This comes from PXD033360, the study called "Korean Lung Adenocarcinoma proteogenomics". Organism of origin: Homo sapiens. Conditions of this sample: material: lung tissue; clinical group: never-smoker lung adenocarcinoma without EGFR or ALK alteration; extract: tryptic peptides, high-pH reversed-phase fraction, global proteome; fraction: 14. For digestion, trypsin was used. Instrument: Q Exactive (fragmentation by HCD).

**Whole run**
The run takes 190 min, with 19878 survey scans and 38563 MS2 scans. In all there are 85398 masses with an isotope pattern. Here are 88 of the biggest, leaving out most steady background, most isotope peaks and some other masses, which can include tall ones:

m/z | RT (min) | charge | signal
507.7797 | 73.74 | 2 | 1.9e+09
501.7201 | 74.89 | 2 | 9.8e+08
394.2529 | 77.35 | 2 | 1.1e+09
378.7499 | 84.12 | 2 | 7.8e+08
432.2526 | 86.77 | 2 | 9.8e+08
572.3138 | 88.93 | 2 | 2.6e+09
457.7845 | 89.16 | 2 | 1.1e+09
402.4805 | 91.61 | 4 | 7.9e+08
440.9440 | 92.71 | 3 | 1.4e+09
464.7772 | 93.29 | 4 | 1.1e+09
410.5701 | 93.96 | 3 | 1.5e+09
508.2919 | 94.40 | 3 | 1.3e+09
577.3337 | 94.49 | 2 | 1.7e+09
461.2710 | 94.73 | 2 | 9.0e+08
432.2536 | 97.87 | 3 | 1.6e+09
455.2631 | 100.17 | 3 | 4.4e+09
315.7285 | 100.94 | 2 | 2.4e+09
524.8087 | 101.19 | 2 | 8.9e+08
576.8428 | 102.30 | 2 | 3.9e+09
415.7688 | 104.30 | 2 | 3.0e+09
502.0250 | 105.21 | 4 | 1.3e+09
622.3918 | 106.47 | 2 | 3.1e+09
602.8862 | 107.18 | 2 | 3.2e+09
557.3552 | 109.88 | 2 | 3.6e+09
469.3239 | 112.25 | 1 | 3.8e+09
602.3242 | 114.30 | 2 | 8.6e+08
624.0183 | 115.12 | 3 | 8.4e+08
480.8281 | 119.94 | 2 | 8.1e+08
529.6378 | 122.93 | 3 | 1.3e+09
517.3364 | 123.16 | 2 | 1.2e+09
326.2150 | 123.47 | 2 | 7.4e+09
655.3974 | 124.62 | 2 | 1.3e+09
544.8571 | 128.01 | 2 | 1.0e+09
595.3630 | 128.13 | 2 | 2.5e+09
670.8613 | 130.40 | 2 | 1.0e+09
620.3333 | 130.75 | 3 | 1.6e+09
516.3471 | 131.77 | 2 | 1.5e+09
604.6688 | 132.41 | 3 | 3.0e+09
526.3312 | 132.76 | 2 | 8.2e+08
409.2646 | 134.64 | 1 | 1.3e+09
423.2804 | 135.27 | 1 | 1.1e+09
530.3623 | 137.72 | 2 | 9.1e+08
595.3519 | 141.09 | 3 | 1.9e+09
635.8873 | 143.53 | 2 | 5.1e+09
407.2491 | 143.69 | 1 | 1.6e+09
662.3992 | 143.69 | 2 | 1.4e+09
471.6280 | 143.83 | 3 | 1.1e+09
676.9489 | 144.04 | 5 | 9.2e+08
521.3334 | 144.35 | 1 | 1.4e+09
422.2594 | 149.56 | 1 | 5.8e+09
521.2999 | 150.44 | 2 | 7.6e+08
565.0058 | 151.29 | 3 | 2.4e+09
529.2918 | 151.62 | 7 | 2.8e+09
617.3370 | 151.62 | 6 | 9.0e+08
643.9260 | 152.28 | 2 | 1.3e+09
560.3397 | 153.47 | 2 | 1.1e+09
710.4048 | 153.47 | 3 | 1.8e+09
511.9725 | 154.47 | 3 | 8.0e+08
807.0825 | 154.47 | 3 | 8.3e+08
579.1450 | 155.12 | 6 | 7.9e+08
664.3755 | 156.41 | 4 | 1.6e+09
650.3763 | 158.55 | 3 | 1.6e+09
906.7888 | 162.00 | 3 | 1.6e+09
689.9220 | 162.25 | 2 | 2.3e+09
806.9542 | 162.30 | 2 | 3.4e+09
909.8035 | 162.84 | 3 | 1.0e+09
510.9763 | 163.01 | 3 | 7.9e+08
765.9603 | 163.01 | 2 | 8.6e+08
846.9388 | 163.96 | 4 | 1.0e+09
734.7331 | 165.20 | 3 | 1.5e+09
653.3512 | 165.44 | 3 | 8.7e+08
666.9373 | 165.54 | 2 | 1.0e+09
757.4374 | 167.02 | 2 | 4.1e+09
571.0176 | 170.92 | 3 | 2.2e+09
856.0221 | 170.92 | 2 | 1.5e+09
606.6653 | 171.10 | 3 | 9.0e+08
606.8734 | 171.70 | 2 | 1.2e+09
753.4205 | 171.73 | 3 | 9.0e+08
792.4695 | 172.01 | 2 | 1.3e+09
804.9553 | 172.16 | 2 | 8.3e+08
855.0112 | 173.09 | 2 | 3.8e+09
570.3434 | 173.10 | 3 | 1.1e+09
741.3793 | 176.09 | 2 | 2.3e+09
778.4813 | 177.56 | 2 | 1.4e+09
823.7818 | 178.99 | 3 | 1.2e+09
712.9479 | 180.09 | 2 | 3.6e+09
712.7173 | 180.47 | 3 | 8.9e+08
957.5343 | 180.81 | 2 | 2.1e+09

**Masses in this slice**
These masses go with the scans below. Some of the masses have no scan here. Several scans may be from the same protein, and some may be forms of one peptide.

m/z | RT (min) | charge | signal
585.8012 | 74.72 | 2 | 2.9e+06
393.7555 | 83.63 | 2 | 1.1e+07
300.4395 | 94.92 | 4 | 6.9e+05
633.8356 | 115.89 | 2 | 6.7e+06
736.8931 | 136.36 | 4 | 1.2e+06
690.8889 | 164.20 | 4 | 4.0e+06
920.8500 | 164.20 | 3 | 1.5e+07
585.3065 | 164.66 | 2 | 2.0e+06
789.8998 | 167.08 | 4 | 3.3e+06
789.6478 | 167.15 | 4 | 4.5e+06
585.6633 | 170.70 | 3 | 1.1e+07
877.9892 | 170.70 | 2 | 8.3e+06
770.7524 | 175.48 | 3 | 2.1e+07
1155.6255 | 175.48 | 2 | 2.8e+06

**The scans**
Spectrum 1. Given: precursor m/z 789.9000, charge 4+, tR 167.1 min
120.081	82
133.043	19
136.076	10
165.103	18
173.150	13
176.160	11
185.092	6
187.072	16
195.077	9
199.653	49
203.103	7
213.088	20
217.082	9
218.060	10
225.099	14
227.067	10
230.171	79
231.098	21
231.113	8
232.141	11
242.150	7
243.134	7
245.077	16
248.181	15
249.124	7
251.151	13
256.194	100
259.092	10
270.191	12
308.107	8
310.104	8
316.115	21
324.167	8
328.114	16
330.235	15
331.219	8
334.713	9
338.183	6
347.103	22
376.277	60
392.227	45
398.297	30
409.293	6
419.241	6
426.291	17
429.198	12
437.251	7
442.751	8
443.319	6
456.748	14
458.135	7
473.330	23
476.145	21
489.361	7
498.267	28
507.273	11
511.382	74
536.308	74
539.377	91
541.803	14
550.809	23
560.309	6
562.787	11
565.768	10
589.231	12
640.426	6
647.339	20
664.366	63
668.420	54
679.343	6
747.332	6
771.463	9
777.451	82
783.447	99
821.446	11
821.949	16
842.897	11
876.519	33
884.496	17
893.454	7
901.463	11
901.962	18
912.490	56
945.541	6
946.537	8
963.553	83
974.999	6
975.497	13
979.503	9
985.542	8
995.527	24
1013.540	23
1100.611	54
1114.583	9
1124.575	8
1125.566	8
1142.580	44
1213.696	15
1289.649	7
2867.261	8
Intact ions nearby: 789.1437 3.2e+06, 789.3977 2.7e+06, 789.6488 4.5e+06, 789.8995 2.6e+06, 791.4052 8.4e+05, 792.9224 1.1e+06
Marked peaks: 783.447 b5-CH4SO | 539.377 b3-CH4SO | 963.553 y6 | 120.081 imm F | 777.451 y4 | 230.171 tag ion | 536.308 y2 | 664.366 y3 | 376.277 y1 | 912.490 b6-CH4SO | 1100.611 y7 | 668.420 b4-CH4SO | 1142.580 b8-CH4SO | 876.519 y5 | 1013.540 b7-CH4SO | 550.809 y7^2 | 347.103 int(C[Carbamidomethyl]GE) | 316.115 int(GEE) | 476.145 int(C[Carbamidomethyl]GEE) | 647.339 y3-NH3 | 133.043 imm C(cam) | 901.962 y13^2+i | 426.291 b2-CH4SO | 821.949 y12^2+i | 1213.696 y8 | 541.803 y7-H2O^2 | 975.497 y14^2+i | 429.198 int(GEEL) | 821.446 y12^2 | 901.463 y13^2 | 946.537 y6-H2O+i | 324.167 int(HSV) | 1289.649 b9-CH4SO | 437.251 int(LHSV) | 338.183 int(LHS) | 974.999 y14^2 | 945.541 y6-H2O
Matches: {"[TMT6plex]-M[Oxidation]IIEDETEFC[Carbamidomethyl]GEELLHSVLQC[Carbamidomethyl]K[TMT6plex] isolated at M+2": 0.90}

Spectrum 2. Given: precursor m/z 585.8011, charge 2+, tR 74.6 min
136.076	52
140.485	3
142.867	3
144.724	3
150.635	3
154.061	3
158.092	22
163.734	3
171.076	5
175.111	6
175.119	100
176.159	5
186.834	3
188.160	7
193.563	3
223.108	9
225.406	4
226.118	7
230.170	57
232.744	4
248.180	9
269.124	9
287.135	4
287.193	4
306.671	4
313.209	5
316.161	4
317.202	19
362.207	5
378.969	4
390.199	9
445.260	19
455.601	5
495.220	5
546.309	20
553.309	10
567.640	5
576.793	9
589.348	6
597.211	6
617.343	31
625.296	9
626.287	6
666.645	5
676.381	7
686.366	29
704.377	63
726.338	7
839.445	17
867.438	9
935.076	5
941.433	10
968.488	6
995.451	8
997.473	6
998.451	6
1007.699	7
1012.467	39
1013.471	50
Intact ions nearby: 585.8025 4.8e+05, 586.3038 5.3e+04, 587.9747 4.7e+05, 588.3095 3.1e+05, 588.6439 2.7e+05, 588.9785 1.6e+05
Marked peaks: 175.119 y1 | 704.377 b5 | 230.170 tag ion | 136.076 imm Y | 617.343 b4 | 686.366 b5-H2O | 158.092 y1-NH3 | 546.309 b3 | 317.202 b1 | 445.260 b2 | 839.445 a6 | 625.296 y5 | 867.438 b6 | 576.793 parent-H2O^2 | 676.381 a5 | 726.338 y6 | 589.348 a4 | 287.135 y2-NH3
Matches: {"[TMT6plex]-SQTASYER": 0.99}

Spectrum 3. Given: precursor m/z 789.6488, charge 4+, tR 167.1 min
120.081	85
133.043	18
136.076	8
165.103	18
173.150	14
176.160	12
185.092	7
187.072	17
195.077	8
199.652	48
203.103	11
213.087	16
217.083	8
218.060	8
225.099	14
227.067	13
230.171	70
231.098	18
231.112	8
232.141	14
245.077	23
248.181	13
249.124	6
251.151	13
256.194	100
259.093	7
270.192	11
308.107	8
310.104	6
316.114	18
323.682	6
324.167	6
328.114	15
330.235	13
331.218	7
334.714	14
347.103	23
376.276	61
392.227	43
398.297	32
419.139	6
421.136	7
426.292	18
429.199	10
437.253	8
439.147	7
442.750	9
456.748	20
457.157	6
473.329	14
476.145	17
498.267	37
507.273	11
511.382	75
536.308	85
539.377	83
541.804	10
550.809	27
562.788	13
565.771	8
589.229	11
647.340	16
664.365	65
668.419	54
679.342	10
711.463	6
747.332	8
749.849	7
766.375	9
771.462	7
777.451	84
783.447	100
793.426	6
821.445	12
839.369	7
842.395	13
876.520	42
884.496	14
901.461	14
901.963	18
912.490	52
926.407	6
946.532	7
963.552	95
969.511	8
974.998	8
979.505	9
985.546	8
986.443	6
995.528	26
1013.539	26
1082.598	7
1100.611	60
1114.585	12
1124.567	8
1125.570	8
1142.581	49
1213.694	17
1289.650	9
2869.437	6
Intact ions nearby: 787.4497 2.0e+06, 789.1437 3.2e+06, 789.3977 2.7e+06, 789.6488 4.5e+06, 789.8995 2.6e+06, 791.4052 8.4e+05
Marked peaks: 783.447 b5-CH4SO | 963.552 y6 | 120.081 imm F | 536.308 y2 | 777.451 y4 | 539.377 b3-CH4SO | 230.171 tag ion | 664.365 y3 | 376.276 y1 | 1100.611 y7 | 668.419 b4-CH4SO | 912.490 b6-CH4SO | 1142.581 b8-CH4SO | 876.520 y5 | 550.809 y7^2 | 1013.539 b7-CH4SO | 347.103 int(C[Carbamidomethyl]GE) | 316.114 int(GEE) | 426.292 b2-CH4SO | 133.043 imm C(cam) | 901.963 y13^2+i | 476.145 int(C[Carbamidomethyl]GEE) | 1213.694 y8 | 647.340 y3-NH3 | 901.461 y13^2 | 821.445 y12^2 | 429.199 int(GEEL) | 541.804 y7-H2O^2 | 1289.650 b9-CH4SO | 974.998 y14^2 | 437.253 int(LHSV) | 946.532 y6-NH3 | 1082.598 y7-H2O | 324.167 int(HSV)
Matches: {"[TMT6plex]-M[Oxidation]IIEDETEFC[Carbamidomethyl]GEELLHSVLQC[Carbamidomethyl]K[TMT6plex] isolated at M+1": 0.90}

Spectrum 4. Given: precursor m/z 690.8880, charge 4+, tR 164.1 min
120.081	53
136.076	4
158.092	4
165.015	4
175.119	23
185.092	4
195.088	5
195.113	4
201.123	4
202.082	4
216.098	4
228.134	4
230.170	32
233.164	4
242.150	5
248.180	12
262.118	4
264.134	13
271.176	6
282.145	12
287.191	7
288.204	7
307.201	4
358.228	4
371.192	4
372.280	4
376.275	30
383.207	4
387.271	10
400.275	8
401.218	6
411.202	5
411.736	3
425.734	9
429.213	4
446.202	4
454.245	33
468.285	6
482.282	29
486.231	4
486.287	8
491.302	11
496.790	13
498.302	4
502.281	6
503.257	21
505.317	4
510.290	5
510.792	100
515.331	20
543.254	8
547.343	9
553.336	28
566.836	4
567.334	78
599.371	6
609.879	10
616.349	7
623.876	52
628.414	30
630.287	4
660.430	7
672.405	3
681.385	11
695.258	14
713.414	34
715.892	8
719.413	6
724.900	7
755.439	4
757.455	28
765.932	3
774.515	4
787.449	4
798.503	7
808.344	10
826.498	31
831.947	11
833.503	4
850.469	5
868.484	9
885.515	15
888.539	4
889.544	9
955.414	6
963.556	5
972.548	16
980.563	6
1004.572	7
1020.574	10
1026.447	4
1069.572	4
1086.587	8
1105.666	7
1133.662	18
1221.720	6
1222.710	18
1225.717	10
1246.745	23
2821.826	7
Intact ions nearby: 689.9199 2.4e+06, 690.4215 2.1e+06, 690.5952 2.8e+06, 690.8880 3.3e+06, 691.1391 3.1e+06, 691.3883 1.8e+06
Marked peaks: 510.792 b7^2 | 567.334 b8^2 | 120.081 imm F | 623.876 b9^2 | 713.414 b4 | 230.170 tag ion | 826.498 b5 | 628.414 y5 | 482.282 b6^2 | 757.455 y6 | 175.119 y1 | 1246.745 b9 | 515.331 y4 | 1133.662 b8 | 972.548 y8 | 885.515 y7 | 264.134 int(PPS-H2O) | 282.145 int(PPS) | 1020.574 b7 | 387.271 y3 | 868.484 y7-NH3 | 1086.587 y9 | 486.287 b2 | 543.254 int(PPSFN) | 288.204 y2 | 1105.666 a8 | 798.503 a5 | 271.176 y2-NH3 | 599.371 b3 | 502.281 b7-NH3^2 | 242.150 int(QL) | 963.556 b6 | 195.088 int(HG) | 755.439 b12-H2O^2 | 216.098 int(SQ) | 195.113 int(PP) | 1069.572 y9-NH3 | 185.092 int(PS) | 630.287 int(PPSFNS) | 429.213 int(PPSF) | 498.302 y4-NH3 | 158.092 y1-NH3 | 202.082 int(NS) | 371.192 int(QEI) | 228.134 int(LN) | 358.228 b1 | 446.202 int(PSFN) | 262.118 int(FN) | 672.405 b10^2
Matches: {"[TMT6plex]-QQLNIHGLLPPSFNSQEIQVLR": 0.99}
Apparently also in the isolation window: [TMT6plex]-GLFIIDDK[TMT6plex], 2+, precursor 689.92. Ions: 376.275 y1 | 400.275 b2 | 491.302 y2 | 547.343 b3 | 660.430 b4 | 719.413 y4 | 888.539 b6

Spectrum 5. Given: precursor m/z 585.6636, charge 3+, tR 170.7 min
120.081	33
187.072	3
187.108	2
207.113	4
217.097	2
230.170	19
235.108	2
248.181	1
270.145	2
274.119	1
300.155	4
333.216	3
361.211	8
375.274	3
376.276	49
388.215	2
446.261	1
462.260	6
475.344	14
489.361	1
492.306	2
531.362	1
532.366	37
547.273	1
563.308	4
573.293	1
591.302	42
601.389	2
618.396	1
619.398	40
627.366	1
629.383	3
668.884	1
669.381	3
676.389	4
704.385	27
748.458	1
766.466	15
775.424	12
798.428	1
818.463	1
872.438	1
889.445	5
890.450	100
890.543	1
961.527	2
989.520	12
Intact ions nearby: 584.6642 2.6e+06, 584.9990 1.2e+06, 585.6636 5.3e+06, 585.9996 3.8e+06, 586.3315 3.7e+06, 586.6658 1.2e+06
Marked peaks: 890.450 b6 | 376.276 y1 | 591.302 b3 | 619.398 y4 | 532.366 y3 | 120.081 imm F | 704.385 b4 | 230.170 tag ion | 766.466 y5 | 475.344 y2 | 775.424 b5 | 989.520 b7 | 361.211 b1 | 462.260 b2 | 563.308 a3 | 207.113 int(FS-CO) | 676.389 a4 | 300.155 int(LAD) | 333.216 a1 | 187.072 int(AD) | 235.108 int(FS) | 217.097 int(FS-H2O) | 601.389 y4-H2O | 961.527 a7 | 748.458 y5-H2O | 573.293 b3-H2O | 872.438 b6-H2O
Matches: {"[TMT6plex]-MTELADVFSGVK[TMT6plex]": 0.99}

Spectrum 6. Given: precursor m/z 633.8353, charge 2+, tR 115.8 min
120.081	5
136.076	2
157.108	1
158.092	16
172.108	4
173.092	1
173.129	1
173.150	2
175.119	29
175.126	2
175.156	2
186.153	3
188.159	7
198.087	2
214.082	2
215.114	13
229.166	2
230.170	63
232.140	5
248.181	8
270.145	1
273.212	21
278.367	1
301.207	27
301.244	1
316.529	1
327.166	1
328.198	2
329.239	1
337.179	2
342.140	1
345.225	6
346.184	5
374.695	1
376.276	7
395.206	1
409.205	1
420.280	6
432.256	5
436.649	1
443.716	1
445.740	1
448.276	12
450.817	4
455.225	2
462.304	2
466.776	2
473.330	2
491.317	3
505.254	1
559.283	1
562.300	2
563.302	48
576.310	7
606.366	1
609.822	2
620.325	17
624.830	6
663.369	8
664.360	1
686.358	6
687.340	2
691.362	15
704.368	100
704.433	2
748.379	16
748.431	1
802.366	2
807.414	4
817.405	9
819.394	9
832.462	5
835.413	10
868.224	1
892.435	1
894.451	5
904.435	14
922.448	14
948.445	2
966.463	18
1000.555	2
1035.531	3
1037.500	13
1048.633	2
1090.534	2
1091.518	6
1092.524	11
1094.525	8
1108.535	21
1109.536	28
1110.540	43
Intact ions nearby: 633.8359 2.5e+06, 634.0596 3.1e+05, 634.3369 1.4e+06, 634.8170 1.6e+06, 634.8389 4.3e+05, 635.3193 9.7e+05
Marked peaks: 704.368 y8 | 230.170 tag ion | 563.302 b3 | 175.119 y1 | 301.207 b1 | 273.212 a1 | 966.463 y10 | 620.325 b4 | 748.379 b6 | 158.092 y1-NH3 | 691.362 b5 | 922.448 b8 | 904.435 b8-H2O | 215.114 y2-NH3 | 448.276 b2 | 835.413 b7 | 819.394 y9 | 817.405 b7-H2O | 663.369 a5 | 576.310 y6 | 420.280 a2 | 345.225 y3 | 686.358 y8-H2O | 624.830 parent-H2O^2 | 232.140 y2 | 120.081 imm F | 432.256 y4 | 894.451 a8 | 807.414 a7 | 1035.531 b9 | 687.340 y8-NH3 | 328.198 y3-NH3 | 802.366 y9-NH3 | 948.445 y10-H2O | 559.283 y6-NH3 | 157.108 y1-H2O
Matches: {"[TMT6plex]-AFDGAGSSLGR": 0.99}

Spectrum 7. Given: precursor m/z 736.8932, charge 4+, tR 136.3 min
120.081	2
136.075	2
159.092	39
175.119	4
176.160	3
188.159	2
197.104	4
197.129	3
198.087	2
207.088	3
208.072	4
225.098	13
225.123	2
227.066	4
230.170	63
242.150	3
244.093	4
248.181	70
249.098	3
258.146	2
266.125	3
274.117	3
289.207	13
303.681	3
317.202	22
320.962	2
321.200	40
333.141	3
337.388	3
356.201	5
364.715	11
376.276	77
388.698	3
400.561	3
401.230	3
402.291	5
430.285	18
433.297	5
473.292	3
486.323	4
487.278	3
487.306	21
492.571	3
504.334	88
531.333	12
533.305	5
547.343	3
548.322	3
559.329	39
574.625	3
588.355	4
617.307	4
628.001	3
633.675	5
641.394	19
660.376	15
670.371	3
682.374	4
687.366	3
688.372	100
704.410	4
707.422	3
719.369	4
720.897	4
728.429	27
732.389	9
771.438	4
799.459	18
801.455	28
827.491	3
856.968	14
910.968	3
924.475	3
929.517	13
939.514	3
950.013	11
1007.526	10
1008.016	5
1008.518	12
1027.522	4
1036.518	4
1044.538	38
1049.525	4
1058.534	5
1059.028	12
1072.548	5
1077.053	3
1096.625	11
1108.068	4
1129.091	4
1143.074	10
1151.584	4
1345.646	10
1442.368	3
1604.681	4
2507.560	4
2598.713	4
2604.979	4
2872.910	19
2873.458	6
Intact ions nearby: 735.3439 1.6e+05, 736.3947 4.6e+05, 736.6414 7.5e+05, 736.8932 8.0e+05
Marked peaks: 504.334 y3 | 376.276 y1 | 230.170 tag ion | 321.200 y4^2 | 728.429 y5 | 487.306 y3-NH3 | 641.394 y4 | 430.285 y2-NH3 | 364.715 y5^2 | 356.201 y5-NH3^2 | 486.323 y3-H2O | 827.491 y6 | 266.125 int(HGA)
Matches: {"[TMT6plex]-VAELALSLSSTSDDEPPSSVSHGAK[TMT6plex] isolated at M+2": 0.75}

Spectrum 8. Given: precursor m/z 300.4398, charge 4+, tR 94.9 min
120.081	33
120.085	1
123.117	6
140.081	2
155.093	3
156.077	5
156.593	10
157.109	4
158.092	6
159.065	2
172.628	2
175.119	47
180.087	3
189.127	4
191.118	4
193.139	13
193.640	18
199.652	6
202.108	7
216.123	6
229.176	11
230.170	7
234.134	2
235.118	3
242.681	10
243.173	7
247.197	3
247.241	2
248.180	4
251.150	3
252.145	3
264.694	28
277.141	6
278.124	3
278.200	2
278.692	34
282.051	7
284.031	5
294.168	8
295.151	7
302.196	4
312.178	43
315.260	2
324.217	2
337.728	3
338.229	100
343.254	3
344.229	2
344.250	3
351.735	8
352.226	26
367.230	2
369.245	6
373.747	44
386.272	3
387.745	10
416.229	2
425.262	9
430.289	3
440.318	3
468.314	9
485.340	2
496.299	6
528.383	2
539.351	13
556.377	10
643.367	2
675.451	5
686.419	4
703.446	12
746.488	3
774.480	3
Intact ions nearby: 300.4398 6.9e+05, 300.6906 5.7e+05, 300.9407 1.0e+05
Marked peaks: 175.119 y1 | 312.178 y2 | 278.692 b3^2 | 120.081 imm F | 352.226 b4^2 | 193.640 b1^2 | 539.351 b3-NH3 | 703.446 b4 | 156.593 y2^2 | 556.377 b3 | 387.745 b5^2 | 468.314 b2-NH3 | 425.262 y3 | 294.168 y2-H2O | 230.170 tag ion | 243.173 b2^2 | 295.151 y2-NH3 | 158.092 y1-NH3 | 496.299 y4 | 675.451 a4 | 686.419 b4-NH3 | 157.109 y1-H2O | 386.272 b1 | 774.480 b5 | 746.488 a5 | 251.150 int(LH) | 528.383 a3 | 485.340 b2 | 643.367 y5
Matches: {"[TMT6plex]-RVAFALHR": 0.99}

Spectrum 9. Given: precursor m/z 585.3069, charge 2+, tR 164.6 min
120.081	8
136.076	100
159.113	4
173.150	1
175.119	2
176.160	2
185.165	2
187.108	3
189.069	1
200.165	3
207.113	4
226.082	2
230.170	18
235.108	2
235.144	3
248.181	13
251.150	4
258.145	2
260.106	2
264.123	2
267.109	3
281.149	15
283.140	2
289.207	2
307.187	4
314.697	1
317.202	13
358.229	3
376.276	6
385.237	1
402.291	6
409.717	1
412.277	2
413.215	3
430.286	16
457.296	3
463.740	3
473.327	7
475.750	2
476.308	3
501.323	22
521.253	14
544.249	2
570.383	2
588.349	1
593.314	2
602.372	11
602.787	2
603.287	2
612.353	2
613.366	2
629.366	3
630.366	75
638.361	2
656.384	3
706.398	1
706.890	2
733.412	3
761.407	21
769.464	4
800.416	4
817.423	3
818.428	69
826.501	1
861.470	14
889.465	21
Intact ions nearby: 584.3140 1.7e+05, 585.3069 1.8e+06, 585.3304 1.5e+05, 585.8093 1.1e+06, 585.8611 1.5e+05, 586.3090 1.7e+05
Marked peaks: 136.076 imm Y | 630.366 b4 | 818.428 b6 | 501.323 b3 | 761.407 b5 | 889.465 b7 | 230.170 tag ion | 430.286 b2 | 281.149 y2 | 861.470 a7 | 317.202 b1 | 602.372 a4 | 473.327 a3 | 402.291 a2 | 207.113 int(AY-CO) | 800.416 b6-H2O | 733.412 a5 | 260.106 int(MGA) | 289.207 a1 | 412.277 b2-H2O | 612.353 b4-H2O | 235.108 int(AY) | 189.069 int(MG)
Matches: {"[TMT6plex]-SIAEMGAYV": 0.99}

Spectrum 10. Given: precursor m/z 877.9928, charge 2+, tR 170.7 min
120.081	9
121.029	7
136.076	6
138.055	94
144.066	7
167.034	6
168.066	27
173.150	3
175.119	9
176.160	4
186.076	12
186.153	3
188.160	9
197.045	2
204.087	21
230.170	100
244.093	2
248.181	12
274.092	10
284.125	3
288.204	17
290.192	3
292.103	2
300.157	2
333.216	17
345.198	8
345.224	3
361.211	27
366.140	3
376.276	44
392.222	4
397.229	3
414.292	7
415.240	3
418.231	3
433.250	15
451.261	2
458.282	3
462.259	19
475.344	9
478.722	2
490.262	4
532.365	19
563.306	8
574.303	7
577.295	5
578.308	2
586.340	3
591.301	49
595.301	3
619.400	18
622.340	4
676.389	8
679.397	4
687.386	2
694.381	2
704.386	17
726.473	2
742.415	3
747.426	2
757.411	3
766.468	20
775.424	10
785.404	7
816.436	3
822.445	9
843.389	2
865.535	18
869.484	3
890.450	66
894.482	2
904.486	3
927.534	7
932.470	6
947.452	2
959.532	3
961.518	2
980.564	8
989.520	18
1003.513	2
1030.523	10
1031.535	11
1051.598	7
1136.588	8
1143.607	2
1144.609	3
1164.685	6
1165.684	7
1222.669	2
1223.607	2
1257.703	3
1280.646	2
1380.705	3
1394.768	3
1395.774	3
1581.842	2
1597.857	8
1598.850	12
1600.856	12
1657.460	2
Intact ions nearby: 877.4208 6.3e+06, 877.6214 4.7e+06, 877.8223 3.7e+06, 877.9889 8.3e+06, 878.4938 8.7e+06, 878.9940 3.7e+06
Same neutral mass as scan 5, in a different charge state and at about the same time. The peaks in common include scan 5's b5, b6, b7, y1, y2, y3, y4 and y5.
Marked peaks: 230.170 tag ion | 890.450 b6 | 591.301 b3 | 376.276 y1 | 361.211 b1 | 766.468 y5 | 462.259 b2 | 532.365 y3 | 989.520 b7 | 619.400 y4 | 865.535 y6 | 704.386 b4 | 333.216 a1 | 775.424 b5 | 120.081 imm F | 475.344 y2 | 563.306 a3 | 676.389 a4 | 980.564 y7 | 1136.588 b8 | 1051.598 y8 | 1165.684 y9+i | 1164.685 y9 | 1395.774 y11+i | 757.411 b5-H2O | 869.484 parent-NH3^2 | 1394.768 y11 | 961.518 a7 | 300.157 int(LAD) | 1280.646 b10 | 747.426 a5
Matches: {"[TMT6plex]-MTELADVFSGVK[TMT6plex]": 0.99}

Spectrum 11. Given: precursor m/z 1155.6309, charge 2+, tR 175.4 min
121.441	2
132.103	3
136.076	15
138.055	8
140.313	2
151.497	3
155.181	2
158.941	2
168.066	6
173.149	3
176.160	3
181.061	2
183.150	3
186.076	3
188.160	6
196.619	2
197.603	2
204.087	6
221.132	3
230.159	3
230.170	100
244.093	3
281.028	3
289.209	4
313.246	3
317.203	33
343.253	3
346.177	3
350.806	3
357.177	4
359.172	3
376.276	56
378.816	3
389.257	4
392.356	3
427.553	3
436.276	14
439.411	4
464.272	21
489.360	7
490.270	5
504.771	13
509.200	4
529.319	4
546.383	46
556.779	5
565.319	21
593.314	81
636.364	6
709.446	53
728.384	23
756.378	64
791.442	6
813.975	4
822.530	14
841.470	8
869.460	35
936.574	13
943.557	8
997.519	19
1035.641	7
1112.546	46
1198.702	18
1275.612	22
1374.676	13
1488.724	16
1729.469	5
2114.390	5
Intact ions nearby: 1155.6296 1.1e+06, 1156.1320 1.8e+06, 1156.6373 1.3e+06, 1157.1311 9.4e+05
Marked peaks: 230.170 tag ion | 593.314 b3 | 756.378 b4 | 376.276 y1 | 709.446 y4 | 1112.546 b7 | 546.383 y3 | 869.460 b5 | 317.203 b1 | 728.384 a4 | 1275.612 b8 | 464.272 b2 | 565.319 a3 | 997.519 b6 | 1198.702 y8 | 1488.724 b10 | 136.076 imm Y | 436.276 a2 | 822.530 y5 | 1374.676 b9 | 936.574 y6 | 841.470 a5 | 1035.641 y7 | 489.360 y2 | 490.270 int(YVNI) | 357.177 int(IQD) | 289.209 a1 | 244.093 int(QD)
Matches: {"[TMT6plex]-SFEYIQDYVNIYGLK[TMT6plex]": 0.90}

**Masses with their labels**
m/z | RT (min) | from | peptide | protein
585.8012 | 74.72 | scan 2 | [TMT6plex]-SQTASYER | PPP1R13L
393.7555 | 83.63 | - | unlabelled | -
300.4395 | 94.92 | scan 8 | [TMT6plex]-RVAFALHR | WASHC5
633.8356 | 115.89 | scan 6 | [TMT6plex]-AFDGAGSSLGR | PPP1R13L
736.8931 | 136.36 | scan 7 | [TMT6plex]-VAELALSLSSTSDDEPPSSVSHGAK[TMT6plex] isolated at M+2 (uncertain) | CMTR1, if the peptide is right
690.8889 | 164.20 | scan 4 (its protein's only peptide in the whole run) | [TMT6plex]-QQLNIHGLLPPSFNSQEIQVLR | ME1 (rests on one peptide)
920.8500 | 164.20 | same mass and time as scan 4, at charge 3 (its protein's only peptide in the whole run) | [TMT6plex]-QQLNIHGLLPPSFNSQEIQVLR | ME1 (rests on one peptide)
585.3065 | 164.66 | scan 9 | [TMT6plex]-SIAEMGAYV | EIF2S1
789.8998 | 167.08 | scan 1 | [TMT6plex]-M[Oxidation]IIEDETEFC[Carbamidomethyl]GEELLHSVLQC[Carbamidomethyl]K[TMT6plex] isolated at M+2 | CMTR1
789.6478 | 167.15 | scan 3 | [TMT6plex]-M[Oxidation]IIEDETEFC[Carbamidomethyl]GEELLHSVLQC[Carbamidomethyl]K[TMT6plex] isolated at M+1 | CMTR1
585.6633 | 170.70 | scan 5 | [TMT6plex]-MTELADVFSGVK[TMT6plex] | WASHC5
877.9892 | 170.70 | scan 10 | [TMT6plex]-MTELADVFSGVK[TMT6plex] | WASHC5
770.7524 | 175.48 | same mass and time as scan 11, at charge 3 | [TMT6plex]-SFEYIQDYVNIYGLK[TMT6plex] | WASHC5
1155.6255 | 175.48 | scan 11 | [TMT6plex]-SFEYIQDYVNIYGLK[TMT6plex] | WASHC5

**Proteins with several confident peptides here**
- Scans 2 and 6: 2 peptides of RelA-associated inhibitor (PPP1R13L, Q8WUF5). These scans cover residues 145-155 and 264-271 of its 828 residues.
- Scans 5, 8, 10 and 11: 3 peptides of WASH complex subunit 5 (WASHC5, Q12768). These scans cover residues 450-461, 717-724 and 754-768 of its 1159 residues.